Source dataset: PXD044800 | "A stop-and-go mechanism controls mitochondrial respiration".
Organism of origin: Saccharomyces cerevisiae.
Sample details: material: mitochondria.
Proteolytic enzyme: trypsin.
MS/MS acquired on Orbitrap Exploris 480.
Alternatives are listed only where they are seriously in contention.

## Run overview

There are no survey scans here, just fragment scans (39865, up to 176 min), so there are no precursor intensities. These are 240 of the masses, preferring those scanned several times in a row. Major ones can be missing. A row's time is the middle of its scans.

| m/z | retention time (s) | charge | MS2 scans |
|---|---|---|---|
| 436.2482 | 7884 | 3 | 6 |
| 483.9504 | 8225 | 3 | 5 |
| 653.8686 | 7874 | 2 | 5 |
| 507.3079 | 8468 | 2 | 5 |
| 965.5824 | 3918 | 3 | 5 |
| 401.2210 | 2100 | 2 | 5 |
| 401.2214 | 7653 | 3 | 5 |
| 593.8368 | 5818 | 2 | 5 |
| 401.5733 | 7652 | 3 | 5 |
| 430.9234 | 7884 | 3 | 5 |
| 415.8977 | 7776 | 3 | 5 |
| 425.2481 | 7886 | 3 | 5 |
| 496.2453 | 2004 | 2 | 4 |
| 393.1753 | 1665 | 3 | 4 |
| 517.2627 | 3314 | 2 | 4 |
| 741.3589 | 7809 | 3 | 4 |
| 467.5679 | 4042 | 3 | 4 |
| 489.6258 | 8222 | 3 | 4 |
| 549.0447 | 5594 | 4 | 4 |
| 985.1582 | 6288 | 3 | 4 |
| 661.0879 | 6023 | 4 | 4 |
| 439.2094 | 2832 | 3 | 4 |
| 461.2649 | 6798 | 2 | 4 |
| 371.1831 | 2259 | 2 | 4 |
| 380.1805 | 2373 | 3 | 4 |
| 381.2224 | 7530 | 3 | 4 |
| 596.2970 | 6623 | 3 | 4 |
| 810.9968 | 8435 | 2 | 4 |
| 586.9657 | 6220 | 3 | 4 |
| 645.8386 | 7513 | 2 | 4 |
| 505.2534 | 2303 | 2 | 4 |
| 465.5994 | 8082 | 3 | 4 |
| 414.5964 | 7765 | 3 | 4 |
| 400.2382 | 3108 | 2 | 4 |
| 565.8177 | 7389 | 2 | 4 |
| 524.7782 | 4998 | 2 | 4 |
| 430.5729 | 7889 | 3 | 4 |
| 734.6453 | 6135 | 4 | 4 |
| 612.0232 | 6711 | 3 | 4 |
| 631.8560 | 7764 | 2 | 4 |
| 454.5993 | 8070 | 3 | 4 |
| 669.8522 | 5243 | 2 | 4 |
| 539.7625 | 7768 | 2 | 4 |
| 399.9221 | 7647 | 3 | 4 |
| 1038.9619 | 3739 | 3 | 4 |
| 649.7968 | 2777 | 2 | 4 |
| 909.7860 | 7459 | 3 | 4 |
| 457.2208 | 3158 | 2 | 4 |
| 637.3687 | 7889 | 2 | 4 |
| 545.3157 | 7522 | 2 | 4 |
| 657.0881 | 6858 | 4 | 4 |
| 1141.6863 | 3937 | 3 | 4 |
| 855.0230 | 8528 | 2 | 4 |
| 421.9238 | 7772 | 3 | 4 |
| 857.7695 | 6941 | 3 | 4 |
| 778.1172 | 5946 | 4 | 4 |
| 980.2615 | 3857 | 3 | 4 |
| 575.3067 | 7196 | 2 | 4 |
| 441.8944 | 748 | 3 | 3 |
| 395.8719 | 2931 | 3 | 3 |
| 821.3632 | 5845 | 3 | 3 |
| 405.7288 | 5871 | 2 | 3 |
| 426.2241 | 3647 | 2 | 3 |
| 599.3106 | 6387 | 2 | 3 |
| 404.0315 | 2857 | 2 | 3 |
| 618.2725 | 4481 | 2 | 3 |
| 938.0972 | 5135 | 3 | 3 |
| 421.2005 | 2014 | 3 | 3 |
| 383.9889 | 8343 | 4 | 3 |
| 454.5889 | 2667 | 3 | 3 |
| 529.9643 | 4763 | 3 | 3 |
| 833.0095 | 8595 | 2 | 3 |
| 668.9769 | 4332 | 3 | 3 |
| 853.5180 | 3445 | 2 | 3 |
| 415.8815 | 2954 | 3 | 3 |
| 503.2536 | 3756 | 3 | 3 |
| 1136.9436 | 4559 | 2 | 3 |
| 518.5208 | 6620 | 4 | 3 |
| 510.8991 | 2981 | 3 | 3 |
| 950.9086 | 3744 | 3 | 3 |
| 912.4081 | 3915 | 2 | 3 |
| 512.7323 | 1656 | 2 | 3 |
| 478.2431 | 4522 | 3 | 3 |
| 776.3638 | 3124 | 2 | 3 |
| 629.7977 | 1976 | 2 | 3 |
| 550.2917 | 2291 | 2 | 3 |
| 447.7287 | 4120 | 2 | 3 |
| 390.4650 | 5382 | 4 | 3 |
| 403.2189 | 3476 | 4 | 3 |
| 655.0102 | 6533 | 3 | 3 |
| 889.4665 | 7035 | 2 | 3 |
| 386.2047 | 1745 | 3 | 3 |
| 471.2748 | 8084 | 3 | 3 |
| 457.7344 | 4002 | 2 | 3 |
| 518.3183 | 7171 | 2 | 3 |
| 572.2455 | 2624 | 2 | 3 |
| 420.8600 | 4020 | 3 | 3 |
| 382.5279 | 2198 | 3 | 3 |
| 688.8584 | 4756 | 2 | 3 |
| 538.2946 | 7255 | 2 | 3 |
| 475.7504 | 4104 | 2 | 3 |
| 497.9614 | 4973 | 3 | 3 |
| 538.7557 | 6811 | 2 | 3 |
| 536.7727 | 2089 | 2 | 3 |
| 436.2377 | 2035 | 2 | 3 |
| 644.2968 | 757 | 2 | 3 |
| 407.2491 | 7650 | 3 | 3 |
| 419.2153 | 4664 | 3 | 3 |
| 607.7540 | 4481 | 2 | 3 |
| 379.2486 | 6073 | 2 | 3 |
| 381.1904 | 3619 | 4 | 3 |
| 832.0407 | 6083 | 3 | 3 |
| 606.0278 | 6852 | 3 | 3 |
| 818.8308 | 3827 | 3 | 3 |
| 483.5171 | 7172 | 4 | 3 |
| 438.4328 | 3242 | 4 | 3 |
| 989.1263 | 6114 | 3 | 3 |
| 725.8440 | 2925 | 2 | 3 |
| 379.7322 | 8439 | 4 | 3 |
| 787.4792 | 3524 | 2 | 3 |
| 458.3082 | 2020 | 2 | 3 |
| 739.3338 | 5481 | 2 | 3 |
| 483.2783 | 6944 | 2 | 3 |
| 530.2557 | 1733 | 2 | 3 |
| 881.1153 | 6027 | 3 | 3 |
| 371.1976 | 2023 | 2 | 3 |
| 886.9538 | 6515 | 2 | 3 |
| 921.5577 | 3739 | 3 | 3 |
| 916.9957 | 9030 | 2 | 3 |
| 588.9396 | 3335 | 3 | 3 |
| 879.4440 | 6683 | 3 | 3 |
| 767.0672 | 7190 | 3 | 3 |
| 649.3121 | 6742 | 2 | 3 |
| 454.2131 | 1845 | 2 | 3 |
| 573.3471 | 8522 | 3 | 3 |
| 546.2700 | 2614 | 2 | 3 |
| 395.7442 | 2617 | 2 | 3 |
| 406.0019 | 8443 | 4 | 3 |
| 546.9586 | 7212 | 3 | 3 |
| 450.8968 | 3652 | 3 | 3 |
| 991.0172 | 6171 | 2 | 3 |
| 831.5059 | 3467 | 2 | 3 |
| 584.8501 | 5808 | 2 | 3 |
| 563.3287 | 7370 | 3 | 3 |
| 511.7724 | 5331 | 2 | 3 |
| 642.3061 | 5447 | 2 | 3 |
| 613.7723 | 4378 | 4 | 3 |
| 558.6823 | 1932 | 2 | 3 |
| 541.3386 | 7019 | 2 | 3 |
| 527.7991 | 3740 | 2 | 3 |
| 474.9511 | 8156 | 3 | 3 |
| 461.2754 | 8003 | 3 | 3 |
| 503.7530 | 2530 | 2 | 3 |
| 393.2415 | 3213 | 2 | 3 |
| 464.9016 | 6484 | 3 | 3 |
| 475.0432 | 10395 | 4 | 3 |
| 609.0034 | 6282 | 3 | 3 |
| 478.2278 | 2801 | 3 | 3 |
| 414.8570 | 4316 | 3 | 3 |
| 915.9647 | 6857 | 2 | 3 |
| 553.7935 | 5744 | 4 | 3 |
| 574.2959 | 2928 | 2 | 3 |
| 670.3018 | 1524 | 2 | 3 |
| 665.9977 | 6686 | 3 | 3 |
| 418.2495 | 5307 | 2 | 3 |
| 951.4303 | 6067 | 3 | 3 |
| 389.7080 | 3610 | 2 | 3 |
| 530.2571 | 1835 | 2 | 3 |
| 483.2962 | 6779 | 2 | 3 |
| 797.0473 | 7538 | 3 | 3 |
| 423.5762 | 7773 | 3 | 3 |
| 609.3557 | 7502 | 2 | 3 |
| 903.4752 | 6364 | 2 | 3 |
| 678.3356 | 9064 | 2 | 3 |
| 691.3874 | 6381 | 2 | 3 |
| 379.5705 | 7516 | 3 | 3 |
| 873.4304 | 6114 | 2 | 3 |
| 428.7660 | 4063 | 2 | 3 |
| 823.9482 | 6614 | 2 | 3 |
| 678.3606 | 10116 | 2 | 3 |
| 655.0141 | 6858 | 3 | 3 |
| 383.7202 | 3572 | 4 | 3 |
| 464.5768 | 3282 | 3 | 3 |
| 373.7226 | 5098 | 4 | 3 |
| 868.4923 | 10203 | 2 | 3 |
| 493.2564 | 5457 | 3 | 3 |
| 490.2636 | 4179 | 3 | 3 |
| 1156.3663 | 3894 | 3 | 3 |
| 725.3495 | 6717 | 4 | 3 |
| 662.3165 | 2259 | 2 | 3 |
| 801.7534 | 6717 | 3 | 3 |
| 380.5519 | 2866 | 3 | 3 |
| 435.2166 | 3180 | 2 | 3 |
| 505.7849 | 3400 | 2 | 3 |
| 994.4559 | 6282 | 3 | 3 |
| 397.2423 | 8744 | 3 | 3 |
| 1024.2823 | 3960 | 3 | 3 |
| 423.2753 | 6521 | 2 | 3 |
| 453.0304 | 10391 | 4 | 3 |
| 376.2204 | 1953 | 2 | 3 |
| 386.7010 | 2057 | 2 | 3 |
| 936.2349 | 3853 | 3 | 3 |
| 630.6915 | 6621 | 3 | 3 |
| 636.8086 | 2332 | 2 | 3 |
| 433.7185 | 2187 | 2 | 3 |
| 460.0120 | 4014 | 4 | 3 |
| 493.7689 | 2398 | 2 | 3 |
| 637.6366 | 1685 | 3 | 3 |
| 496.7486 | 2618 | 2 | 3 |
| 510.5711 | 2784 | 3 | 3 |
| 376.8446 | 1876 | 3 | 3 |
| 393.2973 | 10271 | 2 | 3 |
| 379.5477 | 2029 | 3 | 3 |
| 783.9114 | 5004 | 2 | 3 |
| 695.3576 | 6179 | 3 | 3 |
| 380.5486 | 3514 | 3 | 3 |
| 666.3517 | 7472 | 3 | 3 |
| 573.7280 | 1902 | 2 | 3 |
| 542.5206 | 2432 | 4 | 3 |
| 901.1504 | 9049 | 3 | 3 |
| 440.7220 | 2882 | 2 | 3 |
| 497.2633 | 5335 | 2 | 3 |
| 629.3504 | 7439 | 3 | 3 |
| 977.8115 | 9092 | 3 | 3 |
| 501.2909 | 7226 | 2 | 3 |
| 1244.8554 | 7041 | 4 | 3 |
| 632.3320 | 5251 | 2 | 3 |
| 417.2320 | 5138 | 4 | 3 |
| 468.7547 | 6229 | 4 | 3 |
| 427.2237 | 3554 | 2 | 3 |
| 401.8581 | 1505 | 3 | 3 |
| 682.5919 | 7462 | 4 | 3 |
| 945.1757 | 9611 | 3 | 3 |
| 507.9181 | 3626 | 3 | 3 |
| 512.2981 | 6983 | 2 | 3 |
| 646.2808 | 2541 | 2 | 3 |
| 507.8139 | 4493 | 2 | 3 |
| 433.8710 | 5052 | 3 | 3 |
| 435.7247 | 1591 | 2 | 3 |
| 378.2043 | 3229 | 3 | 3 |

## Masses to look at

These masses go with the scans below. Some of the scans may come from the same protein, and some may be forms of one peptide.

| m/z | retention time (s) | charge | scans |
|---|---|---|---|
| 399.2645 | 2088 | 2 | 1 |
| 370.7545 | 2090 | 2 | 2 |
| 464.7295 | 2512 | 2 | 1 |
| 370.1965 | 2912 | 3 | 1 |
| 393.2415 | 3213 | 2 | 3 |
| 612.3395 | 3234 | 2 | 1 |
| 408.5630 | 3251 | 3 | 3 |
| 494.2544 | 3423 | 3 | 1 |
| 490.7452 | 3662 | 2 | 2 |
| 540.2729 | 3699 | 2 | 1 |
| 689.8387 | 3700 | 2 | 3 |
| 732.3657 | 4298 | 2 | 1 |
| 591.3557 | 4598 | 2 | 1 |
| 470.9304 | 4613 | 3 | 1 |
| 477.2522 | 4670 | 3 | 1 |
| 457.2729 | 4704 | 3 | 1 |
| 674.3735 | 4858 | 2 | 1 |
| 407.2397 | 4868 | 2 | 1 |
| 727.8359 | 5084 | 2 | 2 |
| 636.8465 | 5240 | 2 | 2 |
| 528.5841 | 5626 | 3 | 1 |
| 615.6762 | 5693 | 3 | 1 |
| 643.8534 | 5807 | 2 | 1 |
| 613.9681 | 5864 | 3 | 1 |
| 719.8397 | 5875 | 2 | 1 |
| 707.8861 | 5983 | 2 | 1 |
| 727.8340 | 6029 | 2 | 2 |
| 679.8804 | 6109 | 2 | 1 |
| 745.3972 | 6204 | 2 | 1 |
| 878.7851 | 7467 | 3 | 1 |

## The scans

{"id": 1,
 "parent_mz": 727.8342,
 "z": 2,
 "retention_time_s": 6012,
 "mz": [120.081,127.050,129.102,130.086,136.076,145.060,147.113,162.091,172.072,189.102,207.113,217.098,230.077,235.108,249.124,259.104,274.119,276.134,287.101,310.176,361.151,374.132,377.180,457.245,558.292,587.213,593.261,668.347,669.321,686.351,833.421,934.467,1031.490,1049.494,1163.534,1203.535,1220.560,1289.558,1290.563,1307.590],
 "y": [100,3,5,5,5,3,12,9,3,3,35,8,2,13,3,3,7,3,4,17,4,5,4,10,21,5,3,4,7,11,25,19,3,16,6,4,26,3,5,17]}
Assigned peaks: 147.113 y1+, 310.176 y2+, 457.245 y3+, 558.292 y4+, 686.351 y5+, 833.421 y6+, 934.467 y7+, 1049.494 y8+, 1163.534 y9+, 1220.560 y10+, 1307.590 y11+, 235.108 b2+, 129.102 y1-H2O+, 130.086 y1-NH3+, 668.347 y5-H2O+, 669.321 y5-NH3+, 1031.490 y8-H2O+, 1203.535 y10-NH3+, 217.098 b2-H2O+, 274.119 b3-H2O+, 207.113 a2+, 127.050 SG-H2O internal, 145.060 SG internal, 172.072 GN internal, 230.077 ND internal, 249.124 TF internal, 259.104 SGN internal, 276.134 FQ internal, 287.101 GND internal, 374.132 SGND internal, 377.180 TFQ internal, 120.081 Imm-F, 136.076 Imm-Y
First choice: FSGNDTFQTFYK (very strong)

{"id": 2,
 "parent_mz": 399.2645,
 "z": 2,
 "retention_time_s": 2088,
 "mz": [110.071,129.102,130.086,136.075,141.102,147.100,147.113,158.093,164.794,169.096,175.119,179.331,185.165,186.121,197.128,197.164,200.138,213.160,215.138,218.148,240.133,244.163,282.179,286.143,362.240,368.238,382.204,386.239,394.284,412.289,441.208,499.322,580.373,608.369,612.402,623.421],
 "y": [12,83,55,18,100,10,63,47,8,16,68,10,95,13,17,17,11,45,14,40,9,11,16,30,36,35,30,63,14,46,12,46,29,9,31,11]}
Assigned peaks: 147.113 y1+, 218.148 y2+, 386.239 y4+, 499.322 y5+, 612.402 y6+, 412.289 b3+, 580.373 b5+, 129.102 y1-H2O+, 130.086 y1-NH3+, 200.138 y2-H2O+, 282.179 b2-NH3+, 394.284 b3-H2O+, 240.133 PAA internal
First choice: K(cam)LLPAAK (weak); or (cam)-KLLPAAK (very weak)
The peaks do not settle the modification site.

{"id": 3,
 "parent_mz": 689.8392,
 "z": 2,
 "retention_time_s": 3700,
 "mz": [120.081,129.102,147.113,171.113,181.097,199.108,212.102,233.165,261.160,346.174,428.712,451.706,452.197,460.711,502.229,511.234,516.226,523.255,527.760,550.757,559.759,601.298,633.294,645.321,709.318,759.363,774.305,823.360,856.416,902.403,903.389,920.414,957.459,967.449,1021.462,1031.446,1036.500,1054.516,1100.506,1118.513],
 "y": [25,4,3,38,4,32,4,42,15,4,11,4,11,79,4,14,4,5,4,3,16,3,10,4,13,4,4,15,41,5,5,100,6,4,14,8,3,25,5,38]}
Assigned peaks: 147.113 y1+, 523.255 y4+, 709.318 y6+, 823.360 y7+, 920.414 y8+, 460.711 y8++, 1021.462 y9+, 511.234 y9++, 1118.513 y10+, 559.759 y10++, 633.294 y11++, 261.160 b2+, 856.416 b8+, 129.102 y1-H2O+, 645.321 y6-CH4SO+, 759.363 y7-CH4SO+, 902.403 y8-H2O+, 903.389 y8-NH3+, 428.712 y8-CH4SO++, 451.706 y8-H2O++, 452.197 y8-NH3++, 957.459 y9-CH4SO+, 502.229 y9-H2O++, 1054.516 y10-CH4SO+, 1100.506 y10-H2O+, 527.760 y10-CH4SO++, 550.757 y10-H2O++, 601.298 y11-CH4SO++, 233.165 a2+, 171.113 PT-CO internal, 181.097 PT-H2O internal, 199.108 PT internal, 212.102 PN internal, 346.174 FPT internal, 120.081 Imm-F
First choice: IFPTPNGEM(ox)TQK (very strong)

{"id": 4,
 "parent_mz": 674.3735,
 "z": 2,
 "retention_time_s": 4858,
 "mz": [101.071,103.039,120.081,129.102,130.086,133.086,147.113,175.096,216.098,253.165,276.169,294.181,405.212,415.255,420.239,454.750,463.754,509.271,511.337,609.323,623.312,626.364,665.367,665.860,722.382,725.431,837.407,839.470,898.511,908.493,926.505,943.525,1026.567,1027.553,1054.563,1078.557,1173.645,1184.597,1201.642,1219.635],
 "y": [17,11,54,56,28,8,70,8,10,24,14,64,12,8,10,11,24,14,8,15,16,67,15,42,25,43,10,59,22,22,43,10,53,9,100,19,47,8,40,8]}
Assigned peaks: 147.113 y1+, 294.181 y2+, 509.271 y4+, 623.312 y5+, 722.382 y6+, 837.407 y7+, 1078.557 y9+, 511.337 b4+, 626.364 b5+, 725.431 b6+, 839.470 b7+, 420.239 b7++, 926.505 b8+, 463.754 b8++, 1054.563 b9+, 1201.642 b10+, 129.102 y1-H2O+, 130.086 y1-NH3+, 276.169 y2-H2O+, 405.212 y3-NH3+, 253.165 b2-NH3+, 908.493 b8-H2O+, 454.750 b8-H2O++, 1184.597 b10-NH3+, 898.511 a8+, 1026.567 a9+, 665.367 p-H2O++, 665.860 p-NH3++, 216.098 SQ internal, 101.071 Imm-Q, 120.081 Imm-F
First choice: IRLQDVNSQFK (very strong)

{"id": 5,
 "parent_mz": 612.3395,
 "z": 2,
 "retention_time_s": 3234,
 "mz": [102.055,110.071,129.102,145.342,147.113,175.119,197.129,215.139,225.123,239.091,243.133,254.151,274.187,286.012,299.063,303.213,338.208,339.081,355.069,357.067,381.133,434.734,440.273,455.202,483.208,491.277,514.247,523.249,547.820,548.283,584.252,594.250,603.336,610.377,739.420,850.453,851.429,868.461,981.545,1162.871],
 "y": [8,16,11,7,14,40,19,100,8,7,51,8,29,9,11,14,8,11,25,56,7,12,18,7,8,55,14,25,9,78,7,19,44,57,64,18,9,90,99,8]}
Assigned peaks: 175.119 y1+, 303.213 y2+, 440.273 y3+, 610.377 y5+, 739.420 y6+, 868.461 y7+, 434.734 y7++, 981.545 y8+, 491.277 y8++, 547.820 y9++, 243.133 b2+, 850.453 y7-H2O+, 851.429 y7-NH3+, 225.123 b2-H2O+, 338.208 b3-H2O+, 102.055 a1+, 215.139 a2+, 603.336 p-H2O++, 110.071 Imm-H
First choice: EILEEGLHKR (very strong)

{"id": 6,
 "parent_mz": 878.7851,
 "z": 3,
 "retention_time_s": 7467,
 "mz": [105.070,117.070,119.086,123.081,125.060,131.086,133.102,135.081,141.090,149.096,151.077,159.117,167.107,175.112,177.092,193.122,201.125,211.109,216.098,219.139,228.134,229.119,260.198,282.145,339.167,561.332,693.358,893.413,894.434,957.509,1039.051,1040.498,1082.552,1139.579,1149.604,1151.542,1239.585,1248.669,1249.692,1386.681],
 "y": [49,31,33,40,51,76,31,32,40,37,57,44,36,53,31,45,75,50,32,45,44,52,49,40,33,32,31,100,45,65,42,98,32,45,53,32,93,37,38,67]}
Assigned peaks: 260.198 y2+, 1149.604 y11+, 1248.669 y12+, 693.358 y13++, 957.509 y19++, 1039.051 y20++, 1082.552 y21++, 1139.579 y22++, 229.119 b2+, 1386.681 b13+, 211.109 b2-H2O+, 339.167 b3-H2O+, 201.125 a2+, 228.134 GAV internal
First choice: (fo)-LSQNSYGAVTVTHVDTSTAVLSDLK (very weak)

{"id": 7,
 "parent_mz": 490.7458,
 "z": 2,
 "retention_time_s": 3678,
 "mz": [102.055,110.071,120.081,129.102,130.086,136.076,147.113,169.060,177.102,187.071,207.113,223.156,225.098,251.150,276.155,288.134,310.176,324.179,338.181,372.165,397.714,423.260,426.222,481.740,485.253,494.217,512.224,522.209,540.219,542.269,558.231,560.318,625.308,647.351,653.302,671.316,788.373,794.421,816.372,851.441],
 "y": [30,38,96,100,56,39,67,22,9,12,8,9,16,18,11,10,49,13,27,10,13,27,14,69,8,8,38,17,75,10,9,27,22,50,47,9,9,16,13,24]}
Assigned peaks: 147.113 y1+, 310.176 y2+, 423.260 y3+, 560.318 y4+, 647.351 y5+, 324.179 y5++, 794.421 y6+, 397.714 y6++, 851.441 y7+, 426.222 y7++, 187.071 b2+, 558.231 b5+, 671.316 b6+, 129.102 y1-H2O+, 130.086 y1-NH3+, 169.060 b2-H2O+, 540.219 b5-H2O+, 653.302 b6-H2O+, 816.372 b7-H2O+, 102.055 a1+, 481.740 p-H2O++, 223.156 HL-CO internal, 225.098 SH internal, 251.150 HL internal, 338.181 SHL internal, 372.165 FSH internal, 485.253 FSHL internal, 110.071 Imm-H, 120.081 Imm-F, 136.076 Imm-Y
First choice: EGFSHLYK (very strong)

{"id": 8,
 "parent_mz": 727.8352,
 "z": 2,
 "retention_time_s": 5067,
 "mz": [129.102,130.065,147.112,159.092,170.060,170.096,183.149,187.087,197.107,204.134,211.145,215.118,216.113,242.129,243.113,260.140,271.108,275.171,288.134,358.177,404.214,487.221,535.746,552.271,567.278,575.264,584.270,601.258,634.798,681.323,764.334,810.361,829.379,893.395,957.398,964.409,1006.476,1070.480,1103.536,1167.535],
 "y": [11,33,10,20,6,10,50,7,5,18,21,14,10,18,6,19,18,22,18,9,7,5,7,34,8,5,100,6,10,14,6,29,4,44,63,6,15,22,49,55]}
Assigned peaks: 147.112 y1+, 204.134 y2+, 275.171 y3+, 404.214 y4+, 567.278 y5+, 681.323 y6+, 810.361 y7+, 957.398 y8+, 1070.480 y9+, 535.746 y9++, 1167.535 y10+, 584.270 y10++, 634.798 y11++, 288.134 b2+, 129.102 y1-H2O+, 893.395 y8-CH4SO+, 1103.536 y10-CH4SO+, 552.271 y10-CH4SO++, 575.264 y10-H2O++, 260.140 a2+, 183.149 PI-CO internal, 211.145 PI internal, 358.177 PIM(ox) internal, 487.221 PIM(ox)E internal, 764.334 PIM(ox)ENY internal, 159.092 Imm-W
First choice: WTPIM(ox)ENYEAGK (very strong)

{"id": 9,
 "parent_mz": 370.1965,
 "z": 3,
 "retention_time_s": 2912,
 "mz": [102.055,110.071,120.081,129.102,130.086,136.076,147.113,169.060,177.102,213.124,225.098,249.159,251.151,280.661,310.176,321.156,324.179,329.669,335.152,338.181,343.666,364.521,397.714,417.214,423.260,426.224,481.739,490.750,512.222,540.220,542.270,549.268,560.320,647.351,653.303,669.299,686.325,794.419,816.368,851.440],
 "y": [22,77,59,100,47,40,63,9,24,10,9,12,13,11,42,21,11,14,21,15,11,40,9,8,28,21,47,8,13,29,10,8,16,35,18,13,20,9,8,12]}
Against scan 7, the neutral mass is about 128.09 Da heavier. Shared peaks include that scan's y3+, y4+, y5+, y5++, y6+, y6++, y7+ and y7++. Shifted by that mass: scan 7's b5+ to 686.325 (b6+ here).
Assigned peaks: 147.113 y1+, 310.176 y2+, 423.260 y3+, 560.320 y4+, 280.661 y4++, 647.351 y5+, 324.179 y5++, 794.419 y6+, 397.714 y6++, 851.440 y7+, 426.224 y7++, 490.750 y8++, 549.268 b5+, 686.325 b6+, 343.666 b6++, 481.739 b8++, 129.102 y1-H2O+, 130.086 y1-NH3+, 417.214 y7-H2O++, 669.299 b6-NH3+, 335.152 b6-NH3++, 364.521 p-NH3+++, 225.098 SH internal, 251.151 HL internal, 338.181 SHL internal, 102.055 Imm-E, 110.071 Imm-H, 120.081 Imm-F, 136.076 Imm-Y
First choice: KEGFSHLYK (very strong)

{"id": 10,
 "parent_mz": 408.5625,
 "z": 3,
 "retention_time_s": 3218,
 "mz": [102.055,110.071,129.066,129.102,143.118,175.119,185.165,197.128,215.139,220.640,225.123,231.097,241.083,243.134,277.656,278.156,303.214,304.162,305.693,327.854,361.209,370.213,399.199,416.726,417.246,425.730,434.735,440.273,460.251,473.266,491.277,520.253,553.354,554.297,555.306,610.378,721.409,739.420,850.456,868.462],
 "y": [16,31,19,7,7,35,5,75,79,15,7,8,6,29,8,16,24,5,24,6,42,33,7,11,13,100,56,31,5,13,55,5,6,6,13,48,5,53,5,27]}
The same neutral mass as scan 5, in a different charge state and at about the same time. The peaks in common include scan 5's y1+, y2+, y3+, y5+, y6+, y7+, y7++ and y8++.
Assigned peaks: 175.119 y1+, 303.214 y2+, 440.273 y3+, 220.640 y3++, 553.354 y4+, 610.378 y5+, 305.693 y5++, 739.420 y6+, 370.213 y6++, 868.462 y7+, 434.735 y7++, 491.277 y8++, 327.854 y8+++, 243.134 b2+, 721.409 y6-H2O+, 361.209 y6-H2O++, 850.456 y7-H2O+, 425.730 y7-H2O++, 225.123 b2-H2O+, 102.055 a1+, 215.139 a2+, 110.071 Imm-H
First choice: EILEEGLHKR (very strong)

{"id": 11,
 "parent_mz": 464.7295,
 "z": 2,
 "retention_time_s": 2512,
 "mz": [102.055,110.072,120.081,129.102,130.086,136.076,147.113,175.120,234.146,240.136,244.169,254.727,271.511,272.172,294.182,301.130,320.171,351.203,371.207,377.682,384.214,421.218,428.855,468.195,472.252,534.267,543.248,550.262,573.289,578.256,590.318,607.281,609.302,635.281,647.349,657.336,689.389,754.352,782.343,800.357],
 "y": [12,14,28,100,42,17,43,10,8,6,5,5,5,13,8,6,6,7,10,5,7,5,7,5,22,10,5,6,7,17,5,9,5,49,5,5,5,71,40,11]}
Assigned peaks: 147.113 y1+, 294.182 y2+, 351.203 y3+, 320.171 b2+, 578.256 b4+, 635.281 b5+, 782.343 b6+, 129.102 y1-H2O+, 130.086 y1-NH3+, 421.218 a3+, 550.262 a4+, 607.281 a5+, 754.352 a6+, 102.055 Imm-E, 120.081 Imm-F, 136.076 Imm-Y
First choice: YREEGFK (strong)

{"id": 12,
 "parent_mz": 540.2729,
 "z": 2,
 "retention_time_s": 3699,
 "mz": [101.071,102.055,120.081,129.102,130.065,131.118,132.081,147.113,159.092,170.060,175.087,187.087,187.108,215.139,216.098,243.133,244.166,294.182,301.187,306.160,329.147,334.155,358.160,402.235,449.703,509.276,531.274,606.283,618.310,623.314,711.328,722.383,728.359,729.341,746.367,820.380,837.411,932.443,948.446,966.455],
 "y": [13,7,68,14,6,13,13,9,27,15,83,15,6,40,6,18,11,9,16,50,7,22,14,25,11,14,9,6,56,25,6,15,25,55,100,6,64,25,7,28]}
Relative to scan 4, the neutral mass is about 268.20 Da lighter. Recurring here: scan 4's y1+, y2+, y4+, y5+, y6+ and y7+. Shifted by that mass: scan 4's b4+ to 243.133 (b2+ here), b5+ to 358.160 (b3+ here).
Assigned peaks: 147.113 y1+, 294.182 y2+, 509.276 y4+, 623.314 y5+, 722.383 y6+, 837.411 y7+, 966.455 y8+, 243.133 b2+, 358.160 b3+, 129.102 y1-H2O+, 606.283 y5-NH3+, 820.380 y7-NH3+, 948.446 y8-H2O+, 215.139 a2+, 329.147 DVN internal, 101.071 Imm-Q, 120.081 Imm-F
First choice: LQ(deam)DVNSQFK (very strong)

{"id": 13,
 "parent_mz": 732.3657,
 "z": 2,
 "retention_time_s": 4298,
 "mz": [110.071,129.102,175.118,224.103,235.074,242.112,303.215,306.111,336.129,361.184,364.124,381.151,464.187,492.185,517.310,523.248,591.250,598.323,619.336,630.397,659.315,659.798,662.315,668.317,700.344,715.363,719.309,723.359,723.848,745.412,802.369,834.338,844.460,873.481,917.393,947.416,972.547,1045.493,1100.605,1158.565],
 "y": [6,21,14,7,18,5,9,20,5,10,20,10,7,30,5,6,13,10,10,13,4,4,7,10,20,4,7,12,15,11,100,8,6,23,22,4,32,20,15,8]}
Assigned peaks: 303.215 y2+, 517.310 y4+, 630.397 y5+, 745.412 y6+, 873.481 y7+, 972.547 y8+, 1100.605 y9+, 619.336 y10++, 364.124 b3+, 492.185 b4+, 591.250 b5+, 719.309 b6+, 834.338 b7+, 947.416 b8+, 659.315 b11++, 129.102 y1-H2O+, 336.129 a3+, 464.187 a4+, 723.359 p-H2O++, 723.848 p-NH3++, 381.151 DHQ internal, 110.071 Imm-H
First choice: (pyro)-QDHQVQDLVDRK (very strong)

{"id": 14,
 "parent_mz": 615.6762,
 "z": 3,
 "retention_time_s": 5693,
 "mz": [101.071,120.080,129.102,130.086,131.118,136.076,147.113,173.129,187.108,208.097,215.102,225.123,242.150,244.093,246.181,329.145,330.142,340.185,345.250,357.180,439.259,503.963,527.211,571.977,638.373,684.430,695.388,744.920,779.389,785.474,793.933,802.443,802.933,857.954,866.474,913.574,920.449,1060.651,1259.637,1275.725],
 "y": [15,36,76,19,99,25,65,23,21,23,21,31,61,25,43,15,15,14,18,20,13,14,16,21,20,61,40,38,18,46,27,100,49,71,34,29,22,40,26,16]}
Assigned peaks: 147.113 y1+, 246.181 y2+, 345.250 y3+, 173.129 y3++, 684.430 y6+, 785.474 y7+, 913.574 y8+, 1060.651 y9+, 1275.725 y11+, 638.373 y11++, 695.388 y12++, 744.920 y13++, 802.443 y14++, 866.474 y15++, 242.150 b2+, 357.180 b3+, 129.102 y1-H2O+, 130.086 y1-NH3+, 793.933 y14-NH3++, 857.954 y15-NH3++, 225.123 b2-NH3+, 187.108 DV-CO internal, 215.102 DV internal, 244.093 QD internal, 329.145 DVN internal, 330.142 NSQ internal, 340.185 PIE internal, 439.259 PIEV internal, 101.071 Imm-Q, 120.080 Imm-F
First choice: LQDVNSQFKTPIEVVK (very strong)

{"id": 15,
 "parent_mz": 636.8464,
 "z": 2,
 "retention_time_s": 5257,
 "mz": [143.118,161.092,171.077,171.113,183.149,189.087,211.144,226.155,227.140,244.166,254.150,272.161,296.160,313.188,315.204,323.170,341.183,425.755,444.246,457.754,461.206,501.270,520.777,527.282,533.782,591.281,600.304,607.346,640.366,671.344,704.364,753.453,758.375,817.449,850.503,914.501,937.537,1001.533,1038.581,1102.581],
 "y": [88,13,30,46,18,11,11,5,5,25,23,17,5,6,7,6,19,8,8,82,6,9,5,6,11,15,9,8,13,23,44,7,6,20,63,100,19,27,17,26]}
Assigned peaks: 244.166 y2+, 315.204 y3+, 444.246 y4+, 591.281 y5+, 704.364 y6+, 817.449 y7+, 914.501 y8+, 457.754 y8++, 1001.533 y9+, 501.270 y9++, 1102.581 y10+, 171.113 b2+, 272.161 b3+, 226.155 y2-H2O+, 227.140 y2-NH3+, 527.282 y5-CH4SO+, 640.366 y6-CH4SO+, 753.453 y7-CH4SO+, 850.503 y8-CH4SO+, 425.755 y8-CH4SO++, 937.537 y9-CH4SO+, 1038.581 y10-CH4SO+, 254.150 b3-H2O+, 341.183 b4-H2O+, 143.118 a2+, 161.092 TS-CO internal, 171.077 TS-H2O internal, 183.149 PI-CO internal, 189.087 TS internal, 211.144 PI internal, 461.206 LM(ox)EA internal, 600.304 PILM(ox)E internal, 671.344 PILM(ox)EA internal
First choice: GITSPILM(ox)EAPK (very strong)

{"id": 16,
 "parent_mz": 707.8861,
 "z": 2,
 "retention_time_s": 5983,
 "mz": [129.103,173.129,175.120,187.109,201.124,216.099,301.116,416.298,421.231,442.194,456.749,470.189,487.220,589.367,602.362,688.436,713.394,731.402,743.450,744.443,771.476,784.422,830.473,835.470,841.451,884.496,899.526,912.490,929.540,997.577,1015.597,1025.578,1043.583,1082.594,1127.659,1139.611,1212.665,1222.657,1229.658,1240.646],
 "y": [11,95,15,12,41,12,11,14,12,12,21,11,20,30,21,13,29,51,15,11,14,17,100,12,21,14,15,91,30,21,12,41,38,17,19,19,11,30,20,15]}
Assigned peaks: 1043.583 y12+, 487.220 b4+, 713.394 b6+, 784.422 b7+, 841.451 b8+, 421.231 b8++, 912.490 b9+, 456.749 b9++, 1025.578 b10+, 1082.594 b11+, 1139.611 b12+, 1240.646 b13+, 1222.657 b13-H2O+, 884.496 a9+, 997.577 a10+, 1212.665 a13+, 216.099 GGT internal
First choice: TRNDLIAGAIGGTVG (very strong)

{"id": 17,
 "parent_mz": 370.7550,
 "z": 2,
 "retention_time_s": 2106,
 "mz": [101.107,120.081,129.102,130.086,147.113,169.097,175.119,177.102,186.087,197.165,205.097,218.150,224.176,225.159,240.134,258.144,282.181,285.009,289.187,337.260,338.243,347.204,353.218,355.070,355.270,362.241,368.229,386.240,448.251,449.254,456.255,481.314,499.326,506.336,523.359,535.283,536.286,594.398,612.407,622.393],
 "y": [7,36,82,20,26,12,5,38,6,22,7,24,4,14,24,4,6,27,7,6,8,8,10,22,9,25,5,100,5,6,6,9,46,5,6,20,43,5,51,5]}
Assigned peaks: 147.113 y1+, 218.150 y2+, 289.187 y3+, 386.240 y4+, 499.326 y5+, 612.407 y6+, 355.270 b3+, 523.359 b5+, 594.398 b6+, 129.102 y1-H2O+, 130.086 y1-NH3+, 368.229 y4-H2O+, 224.176 b2-H2O+, 225.159 b2-NH3+, 337.260 b3-H2O+, 338.243 b3-NH3+, 506.336 b5-NH3+, 101.107 a1+, 362.241 p-NH3++, 169.097 PA internal, 240.134 PAA internal, 282.181 LPA internal, 353.218 LPAA internal
First choice: KLLPAAK (very strong)

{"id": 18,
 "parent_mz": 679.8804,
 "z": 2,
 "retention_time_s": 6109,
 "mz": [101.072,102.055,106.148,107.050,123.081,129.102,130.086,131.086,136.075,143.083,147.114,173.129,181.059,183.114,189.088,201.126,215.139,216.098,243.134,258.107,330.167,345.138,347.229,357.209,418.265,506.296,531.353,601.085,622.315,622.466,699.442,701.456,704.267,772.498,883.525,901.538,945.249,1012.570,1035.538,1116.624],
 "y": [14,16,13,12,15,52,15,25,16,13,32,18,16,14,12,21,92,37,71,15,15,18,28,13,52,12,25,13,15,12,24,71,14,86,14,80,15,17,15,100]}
Assigned peaks: 147.114 y1+, 347.229 y3+, 418.265 y4+, 531.353 y5+, 701.456 y7+, 772.498 y8+, 901.538 y9+, 1116.624 y11+, 243.134 b2+, 330.167 b3+, 129.102 y1-H2O+, 130.086 y1-NH3+, 883.525 y9-H2O+, 1012.570 y10-NH3+, 506.296 y10-H2O++, 215.139 a2+, 173.129 SL-CO internal, 183.114 SL-H2O internal, 201.126 SL internal, 216.098 SQ internal, 258.107 QE internal, 101.072 Imm-Q, 102.055 Imm-E
First choice: LESQEAGLIASLK (very strong)

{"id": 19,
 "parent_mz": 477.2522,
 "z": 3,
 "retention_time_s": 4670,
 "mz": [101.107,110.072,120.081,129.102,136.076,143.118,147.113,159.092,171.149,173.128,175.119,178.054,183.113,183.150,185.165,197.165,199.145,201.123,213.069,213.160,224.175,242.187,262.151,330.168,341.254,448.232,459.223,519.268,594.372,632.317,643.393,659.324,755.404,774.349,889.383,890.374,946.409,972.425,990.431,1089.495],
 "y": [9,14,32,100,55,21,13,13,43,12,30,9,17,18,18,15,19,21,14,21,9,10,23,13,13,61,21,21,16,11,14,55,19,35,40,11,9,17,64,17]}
Assigned peaks: 175.119 y1+, 262.151 y2+, 448.232 y3+, 519.268 y4+, 659.324 y6+, 330.168 y6++, 774.349 y7+, 889.383 y8+, 990.431 y9+, 1089.495 y10+, 242.187 b2+, 341.254 b3+, 972.425 y9-H2O+, 224.175 b2-H2O+, 101.107 a1+, 171.149 VV-CO internal, 173.128 VT-CO internal, 183.113 VT-H2O internal, 185.165 LV-CO internal, 199.145 VV internal, 201.123 VT internal, 213.160 LV internal, 159.092 Imm-W
First choice: KLVVTDDGT(-h2o)AWSR (strong)

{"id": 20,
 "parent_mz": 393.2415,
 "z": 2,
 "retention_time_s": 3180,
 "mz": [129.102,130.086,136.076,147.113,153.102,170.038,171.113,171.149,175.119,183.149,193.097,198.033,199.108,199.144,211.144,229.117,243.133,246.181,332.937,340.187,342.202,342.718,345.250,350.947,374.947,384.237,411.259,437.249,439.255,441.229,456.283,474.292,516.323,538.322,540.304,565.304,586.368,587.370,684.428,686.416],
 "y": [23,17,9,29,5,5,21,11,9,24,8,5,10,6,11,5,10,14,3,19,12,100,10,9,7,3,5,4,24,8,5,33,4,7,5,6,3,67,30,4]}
Relative to scan 14, the neutral mass is about 1059.54 Da lighter. Recurring here: that scan's y1+, y2+, y3+ and y6+.
Assigned peaks: 147.113 y1+, 246.181 y2+, 345.250 y3+, 474.292 y4+, 587.370 y5+, 684.428 y6+, 342.718 y6++, 199.108 b2+, 540.304 b5+, 129.102 y1-H2O+, 130.086 y1-NH3+, 456.283 y4-H2O+, 171.113 a2+, 384.237 p-H2O++, 171.149 VV-CO internal, 183.149 PI-CO internal, 199.144 VV internal, 211.144 PI internal, 229.117 EV internal, 243.133 IE internal, 340.187 PIE internal, 342.202 IEV internal, 439.255 PIEV internal, 538.322 PIEVV internal
First choice: TPIEVVK (very strong)

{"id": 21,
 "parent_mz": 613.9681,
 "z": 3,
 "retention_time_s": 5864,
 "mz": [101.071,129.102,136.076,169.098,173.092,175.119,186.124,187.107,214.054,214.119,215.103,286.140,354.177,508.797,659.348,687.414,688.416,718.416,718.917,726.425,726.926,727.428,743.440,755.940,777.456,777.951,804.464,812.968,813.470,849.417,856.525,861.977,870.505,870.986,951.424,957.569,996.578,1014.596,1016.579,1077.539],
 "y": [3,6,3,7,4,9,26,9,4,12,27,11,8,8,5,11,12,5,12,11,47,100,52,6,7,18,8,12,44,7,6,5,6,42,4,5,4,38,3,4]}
Assigned peaks: 175.119 y1+, 659.348 y5+, 849.417 y6+, 1077.539 y8+, 101.071 Imm-Q
First choice: TM(ox)GESIKDIW(kyn)NEQIR (weak)

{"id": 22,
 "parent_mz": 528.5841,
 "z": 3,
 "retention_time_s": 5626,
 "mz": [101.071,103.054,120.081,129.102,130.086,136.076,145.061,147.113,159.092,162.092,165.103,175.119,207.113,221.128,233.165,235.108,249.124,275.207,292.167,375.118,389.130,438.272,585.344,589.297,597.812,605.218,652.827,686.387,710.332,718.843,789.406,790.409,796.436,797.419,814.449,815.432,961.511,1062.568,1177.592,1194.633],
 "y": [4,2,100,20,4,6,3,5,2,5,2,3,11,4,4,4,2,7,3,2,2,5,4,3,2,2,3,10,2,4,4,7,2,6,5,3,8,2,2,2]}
Assigned peaks: 147.113 y1+, 275.207 y2+, 438.272 y3+, 585.344 y4+, 686.387 y5+, 814.449 y6+, 961.511 y7+, 1062.568 y8+, 1177.592 y9+, 589.297 y9++, 718.843 y12++, 235.108 b2+, 129.102 y1-H2O+, 130.086 y1-NH3+, 796.436 y6-H2O+, 797.419 y6-NH3+, 710.332 y12-NH3++, 605.218 b6-H2O+, 207.113 a2+, 145.061 SG internal, 221.128 TF-CO internal, 249.124 TF internal, 292.167 YK internal, 389.130 GN(deam)DT internal, 101.071 Imm-Q, 120.081 Imm-F, 136.076 Imm-Y
First choice: FSGN(deam)DTFQTFYKK (strong)

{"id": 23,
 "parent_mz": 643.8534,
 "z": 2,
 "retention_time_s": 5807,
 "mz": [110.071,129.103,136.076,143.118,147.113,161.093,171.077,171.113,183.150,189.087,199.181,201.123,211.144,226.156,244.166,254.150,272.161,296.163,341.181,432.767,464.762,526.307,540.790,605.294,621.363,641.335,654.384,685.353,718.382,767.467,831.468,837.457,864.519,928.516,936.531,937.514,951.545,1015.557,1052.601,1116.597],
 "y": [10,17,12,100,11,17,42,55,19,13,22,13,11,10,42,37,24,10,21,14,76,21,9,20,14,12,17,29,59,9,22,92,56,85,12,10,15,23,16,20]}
Compared with scan 15, this peptide measures about 14.01 Da heavier. Recurring here: scan 15's b2+, b3+ and y2+. Shifted by that mass, divided by the ion's charge: scan 15's y5+ to 605.294, y6+ to 718.382, y7+ to 831.468, y8+ to 928.516, y8++ to 464.762.
Assigned peaks: 147.113 y1+, 244.166 y2+, 605.294 y5+, 718.382 y6+, 831.468 y7+, 928.516 y8+, 464.762 y8++, 1015.557 y9+, 1116.597 y10+, 171.113 b2+, 272.161 b3+, 129.103 y1-H2O+, 226.156 y2-H2O+, 654.384 y6-CH4SO+, 767.467 y7-CH4SO+, 864.519 y8-CH4SO+, 432.767 y8-CH4SO++, 951.545 y9-CH4SO+, 1052.601 y10-CH4SO+, 254.150 b3-H2O+, 341.181 b4-H2O+, 143.118 a2+, 161.093 TS-CO internal, 171.077 TS-H2O internal, 183.150 PI-CO internal, 189.087 TS internal, 211.144 PI internal
First choice: GITSPILM(ox)E(me)APK (strong)

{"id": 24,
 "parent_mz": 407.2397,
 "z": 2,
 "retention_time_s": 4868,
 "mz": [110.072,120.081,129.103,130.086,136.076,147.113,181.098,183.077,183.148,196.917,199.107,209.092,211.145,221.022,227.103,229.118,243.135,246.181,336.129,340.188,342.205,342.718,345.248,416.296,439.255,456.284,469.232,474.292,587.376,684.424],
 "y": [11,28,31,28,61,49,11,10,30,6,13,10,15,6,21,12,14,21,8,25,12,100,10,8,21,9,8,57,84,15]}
Against scan 20, this peptide measures about 28.00 Da heavier. Shared peaks include that scan's y1+, y2+, y3+, y4+, y5+, y6+ and y6++. Shifted by that mass: scan 20's b2+ to 227.103.
Assigned peaks: 147.113 y1+, 246.181 y2+, 345.248 y3+, 474.292 y4+, 587.376 y5+, 684.424 y6+, 342.718 y6++, 227.103 b2+, 340.188 b3+, 469.232 b4+, 129.103 y1-H2O+, 130.086 y1-NH3+, 456.284 y4-H2O+, 209.092 b2-H2O+, 199.107 a2+, 183.148 PI-CO internal, 211.145 PI internal, 229.118 EV internal, 243.135 IE internal, 342.205 IEV internal, 439.255 PIEV internal
First choice: (fo)-TPIEVVK (strong)

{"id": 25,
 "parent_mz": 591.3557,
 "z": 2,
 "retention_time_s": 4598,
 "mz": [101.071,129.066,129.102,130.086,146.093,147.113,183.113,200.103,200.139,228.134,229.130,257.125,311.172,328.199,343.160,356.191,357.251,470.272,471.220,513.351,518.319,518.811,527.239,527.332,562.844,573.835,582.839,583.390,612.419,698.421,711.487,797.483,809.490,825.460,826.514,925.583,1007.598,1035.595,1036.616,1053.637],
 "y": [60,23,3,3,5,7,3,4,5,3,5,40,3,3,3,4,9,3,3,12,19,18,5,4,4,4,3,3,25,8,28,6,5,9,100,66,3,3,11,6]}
Assigned peaks: 147.113 y1+, 357.251 y3+, 513.351 y4+, 612.419 y5+, 711.487 y6+, 826.514 y7+, 925.583 y8+, 1053.637 y9+, 562.844 y10++, 129.066 b2+, 257.125 b3+, 356.191 b4+, 471.220 b5+, 825.460 b8+, 1035.595 b10+, 129.102 y1-H2O+, 130.086 y1-NH3+, 809.490 y7-NH3+, 1036.616 y9-NH3+, 518.319 y9-H2O++, 518.811 y9-NH3++, 101.071 a2+, 229.130 a3+, 328.199 a4+, 1007.598 a10+, 582.839 p-NH3++, 200.103 AQ internal, 200.139 QV-CO internal, 228.134 QV internal, 343.160 QVD internal, 470.272 DVVR internal
First choice: GAQVDVVRPLK (very strong)

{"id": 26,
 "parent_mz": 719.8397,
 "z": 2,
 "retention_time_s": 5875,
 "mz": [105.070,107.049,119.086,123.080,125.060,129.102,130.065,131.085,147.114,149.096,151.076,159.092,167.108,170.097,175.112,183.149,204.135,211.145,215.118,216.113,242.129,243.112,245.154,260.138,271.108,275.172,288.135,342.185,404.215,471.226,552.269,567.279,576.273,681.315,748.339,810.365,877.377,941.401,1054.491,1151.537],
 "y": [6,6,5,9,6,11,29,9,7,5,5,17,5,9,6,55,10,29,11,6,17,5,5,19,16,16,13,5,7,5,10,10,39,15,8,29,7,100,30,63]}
Compared with scan 8, the neutral mass is about 15.99 Da lighter. Shared peaks include that scan's b2+, y1+, y2+, y3+, y4+, y5+, y6+ and y7+. Shifted by that mass, divided by the ion's charge: that scan's y8+ to 941.401, y9+ to 1054.491, y10+ to 1151.537, y10++ to 576.273.
Assigned peaks: 147.114 y1+, 204.135 y2+, 275.172 y3+, 404.215 y4+, 567.279 y5+, 681.315 y6+, 810.365 y7+, 941.401 y8+, 1054.491 y9+, 1151.537 y10+, 576.273 y10++, 288.135 b2+, 129.102 y1-H2O+, 260.138 a2+, 183.149 PI-CO internal, 211.145 PI internal, 342.185 PIM internal, 471.226 PIME internal, 748.339 PIMENY internal, 159.092 Imm-W
First choice: WTPIMENYEAGK (very strong)

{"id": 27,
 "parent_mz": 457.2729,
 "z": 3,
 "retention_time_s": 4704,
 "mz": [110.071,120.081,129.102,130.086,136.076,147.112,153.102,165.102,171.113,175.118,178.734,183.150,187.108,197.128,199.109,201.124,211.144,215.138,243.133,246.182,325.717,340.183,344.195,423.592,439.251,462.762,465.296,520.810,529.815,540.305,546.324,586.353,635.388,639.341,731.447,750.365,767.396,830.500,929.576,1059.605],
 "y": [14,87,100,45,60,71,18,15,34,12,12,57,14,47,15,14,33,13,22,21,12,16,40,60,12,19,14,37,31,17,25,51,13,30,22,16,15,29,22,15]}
Relative to scan 20, the neutral mass is about 584.33 Da heavier. Shared peaks include that scan's b2+, b5+, y1+ and y2+. Shifted by that mass: that scan's y3+ to 929.576 (y8+ here).
Assigned peaks: 147.112 y1+, 246.182 y2+, 546.324 y5+, 731.447 y6+, 830.500 y7+, 929.576 y8+, 465.296 y8++, 529.815 y9++, 586.353 y10++, 423.592 y11+++, 199.109 b2+, 540.305 b5+, 129.102 y1-H2O+, 130.086 y1-NH3+, 520.810 y9-H2O++, 171.113 a2+
First choice: TPIEVVK(cam)NSVVK (strong)

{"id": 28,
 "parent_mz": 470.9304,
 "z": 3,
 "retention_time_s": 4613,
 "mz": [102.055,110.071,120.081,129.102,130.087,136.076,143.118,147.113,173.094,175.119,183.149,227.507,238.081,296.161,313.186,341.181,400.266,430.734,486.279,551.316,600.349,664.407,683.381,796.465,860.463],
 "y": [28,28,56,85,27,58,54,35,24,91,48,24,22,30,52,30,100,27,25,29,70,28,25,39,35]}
Assigned peaks: 175.119 y1+, 400.266 y3+, 600.349 y5+, 860.463 y7+, 430.734 y7++, 341.181 b4+, 551.316 b6+, 664.407 b7+, 683.381 y6-CH4SO+, 796.465 y7-CH4SO+, 143.118 a2+, 313.186 a4+, 102.055 Imm-E
First choice: GIT(-h2o)SPILM(ox)EAPKR (weak); or GITS(-h2o)PILM(ox)EAPKR (very weak)
The peaks do not settle the modification site.

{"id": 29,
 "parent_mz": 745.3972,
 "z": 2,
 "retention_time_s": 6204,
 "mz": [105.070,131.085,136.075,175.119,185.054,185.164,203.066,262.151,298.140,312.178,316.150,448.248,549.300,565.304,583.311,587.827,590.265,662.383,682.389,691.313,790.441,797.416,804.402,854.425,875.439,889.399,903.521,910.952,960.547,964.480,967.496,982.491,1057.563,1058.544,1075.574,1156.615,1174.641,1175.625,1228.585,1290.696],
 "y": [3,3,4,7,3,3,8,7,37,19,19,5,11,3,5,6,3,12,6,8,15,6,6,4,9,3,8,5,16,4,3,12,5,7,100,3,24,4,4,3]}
Assigned peaks: 175.119 y1+, 262.151 y2+, 448.248 y4+, 549.300 y5+, 662.383 y6+, 790.441 y7+, 903.521 y8+, 960.547 y9+, 1075.574 y10+, 1174.641 y11+, 587.827 y11++, 203.066 b2+, 316.150 b3+, 1057.563 y10-H2O+, 1058.544 y10-NH3+, 185.054 b2-H2O+, 298.140 b3-H2O+
First choice: DSLVN(deam)GLQLTSVSR (very strong)

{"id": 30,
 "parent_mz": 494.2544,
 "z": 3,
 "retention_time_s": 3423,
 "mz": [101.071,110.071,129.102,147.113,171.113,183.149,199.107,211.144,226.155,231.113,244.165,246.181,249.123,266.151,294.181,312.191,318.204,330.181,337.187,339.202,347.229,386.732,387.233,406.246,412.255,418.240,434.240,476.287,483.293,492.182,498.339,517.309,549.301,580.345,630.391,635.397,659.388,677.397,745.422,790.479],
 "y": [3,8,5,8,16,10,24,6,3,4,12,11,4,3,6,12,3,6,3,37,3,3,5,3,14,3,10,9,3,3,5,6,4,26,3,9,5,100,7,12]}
Compared with scan 13, the neutral mass is about 17.02 Da heavier. Shared peaks include that scan's y4+, y5+ and y6+.
Assigned peaks: 147.113 y1+, 418.240 y3+, 517.309 y4+, 630.391 y5+, 745.422 y6+, 129.102 y1-H2O+, 492.182 b4-NH3+, 101.071 a1+, 110.071 Imm-H
First choice: QDHQVQDLVDRK (strong)

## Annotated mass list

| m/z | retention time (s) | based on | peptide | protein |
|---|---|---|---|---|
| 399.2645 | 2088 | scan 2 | K(cam)LLPAAK (site uncertain) | ODC1 |
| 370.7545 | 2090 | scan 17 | KLLPAAK | ODC1 |
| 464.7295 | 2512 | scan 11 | YREEGFK | ODC1 |
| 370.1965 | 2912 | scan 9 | KEGFSHLYK | ODC1 |
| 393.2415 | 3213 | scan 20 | TPIEVVK | ODC1 |
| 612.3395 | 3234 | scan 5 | EILEEGLHKR | AGX1 |
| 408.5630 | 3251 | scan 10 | EILEEGLHKR | AGX1 |
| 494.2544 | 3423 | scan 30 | QDHQVQDLVDRK | MIC12 |
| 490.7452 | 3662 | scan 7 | EGFSHLYK | ODC1 |
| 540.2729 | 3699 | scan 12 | LQ(deam)DVNSQFK | ODC1 |
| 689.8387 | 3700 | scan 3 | IFPTPNGEM(ox)TQK | ODC1 |
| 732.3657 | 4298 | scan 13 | (pyro)-QDHQVQDLVDRK | MIC12 |
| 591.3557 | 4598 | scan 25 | GAQVDVVRPLK | AGX1 |
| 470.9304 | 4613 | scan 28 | GIT(-h2o)SPILM(ox)EAPKR (site uncertain) | ODC1 |
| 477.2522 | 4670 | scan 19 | KLVVTDDGT(-h2o)AWSR | MIC12 |
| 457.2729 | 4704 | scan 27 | TPIEVVK(cam)NSVVK | ODC1 |
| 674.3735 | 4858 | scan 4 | IRLQDVNSQFK | ODC1 |
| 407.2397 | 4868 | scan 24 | (fo)-TPIEVVK | ODC1 |
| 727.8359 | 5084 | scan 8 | WTPIM(ox)ENYEAGK | AGX1 |
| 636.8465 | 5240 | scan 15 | GITSPILM(ox)EAPK | ODC1 |
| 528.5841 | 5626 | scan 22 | FSGN(deam)DTFQTFYKK | ODC1 |
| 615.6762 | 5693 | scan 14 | LQDVNSQFKTPIEVVK | ODC1 |
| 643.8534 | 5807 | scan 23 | GITSPILM(ox)E(me)APK | ODC1 |
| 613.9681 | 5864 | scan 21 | TM(ox)GESIKDIW(kyn)NEQIR (only a guess) | MIC12, if the peptide is right |
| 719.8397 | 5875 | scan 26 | WTPIMENYEAGK | AGX1 |
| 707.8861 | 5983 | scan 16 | TRNDLIAGAIGGTVG | ODC1 (or a close relative) |
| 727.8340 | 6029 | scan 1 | FSGNDTFQTFYK | ODC1 |
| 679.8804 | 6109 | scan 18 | LESQEAGLIASLK | SHH4 |
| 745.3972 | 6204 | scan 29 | DSLVN(deam)GLQLTSVSR | AGX1 |
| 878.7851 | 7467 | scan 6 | (fo)-LSQNSYGAVTVTHVDTSTAVLSDLK (only a guess) | AGX1, if the peptide is right |

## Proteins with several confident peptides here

- Scans 1, 2, 3, 4, 7, 9, 11, 12, 14, 15, 16, 17, 20, 22, 23, 24, 27 and 28: 15 peptides of Mitochondrial 2-oxodicarboxylate carrier 1 (ODC1, Q03028). These scans cover residues 74-95, 99-123, 148-170, 203-209, 215-229 and 264-270 of its 310 residues. 1 of the peptides could also come from a close relative.
- Scans 5, 8, 10, 25, 26 and 29: 4 peptides of Alanine--glyoxylate aminotransferase 1 (AGX1, P43567). These scans cover residues 109-119, 241-252, 273-282 and 295-308 of its 385 residues. Scan 6 may belong here too.
- Scans 13, 19 and 30: 2 peptides of MICOS complex subunit MIC12 (MIC12, P38341). These scans cover residues 45-56 and 67-79 of its 106 residues. Scan 21 may belong here too.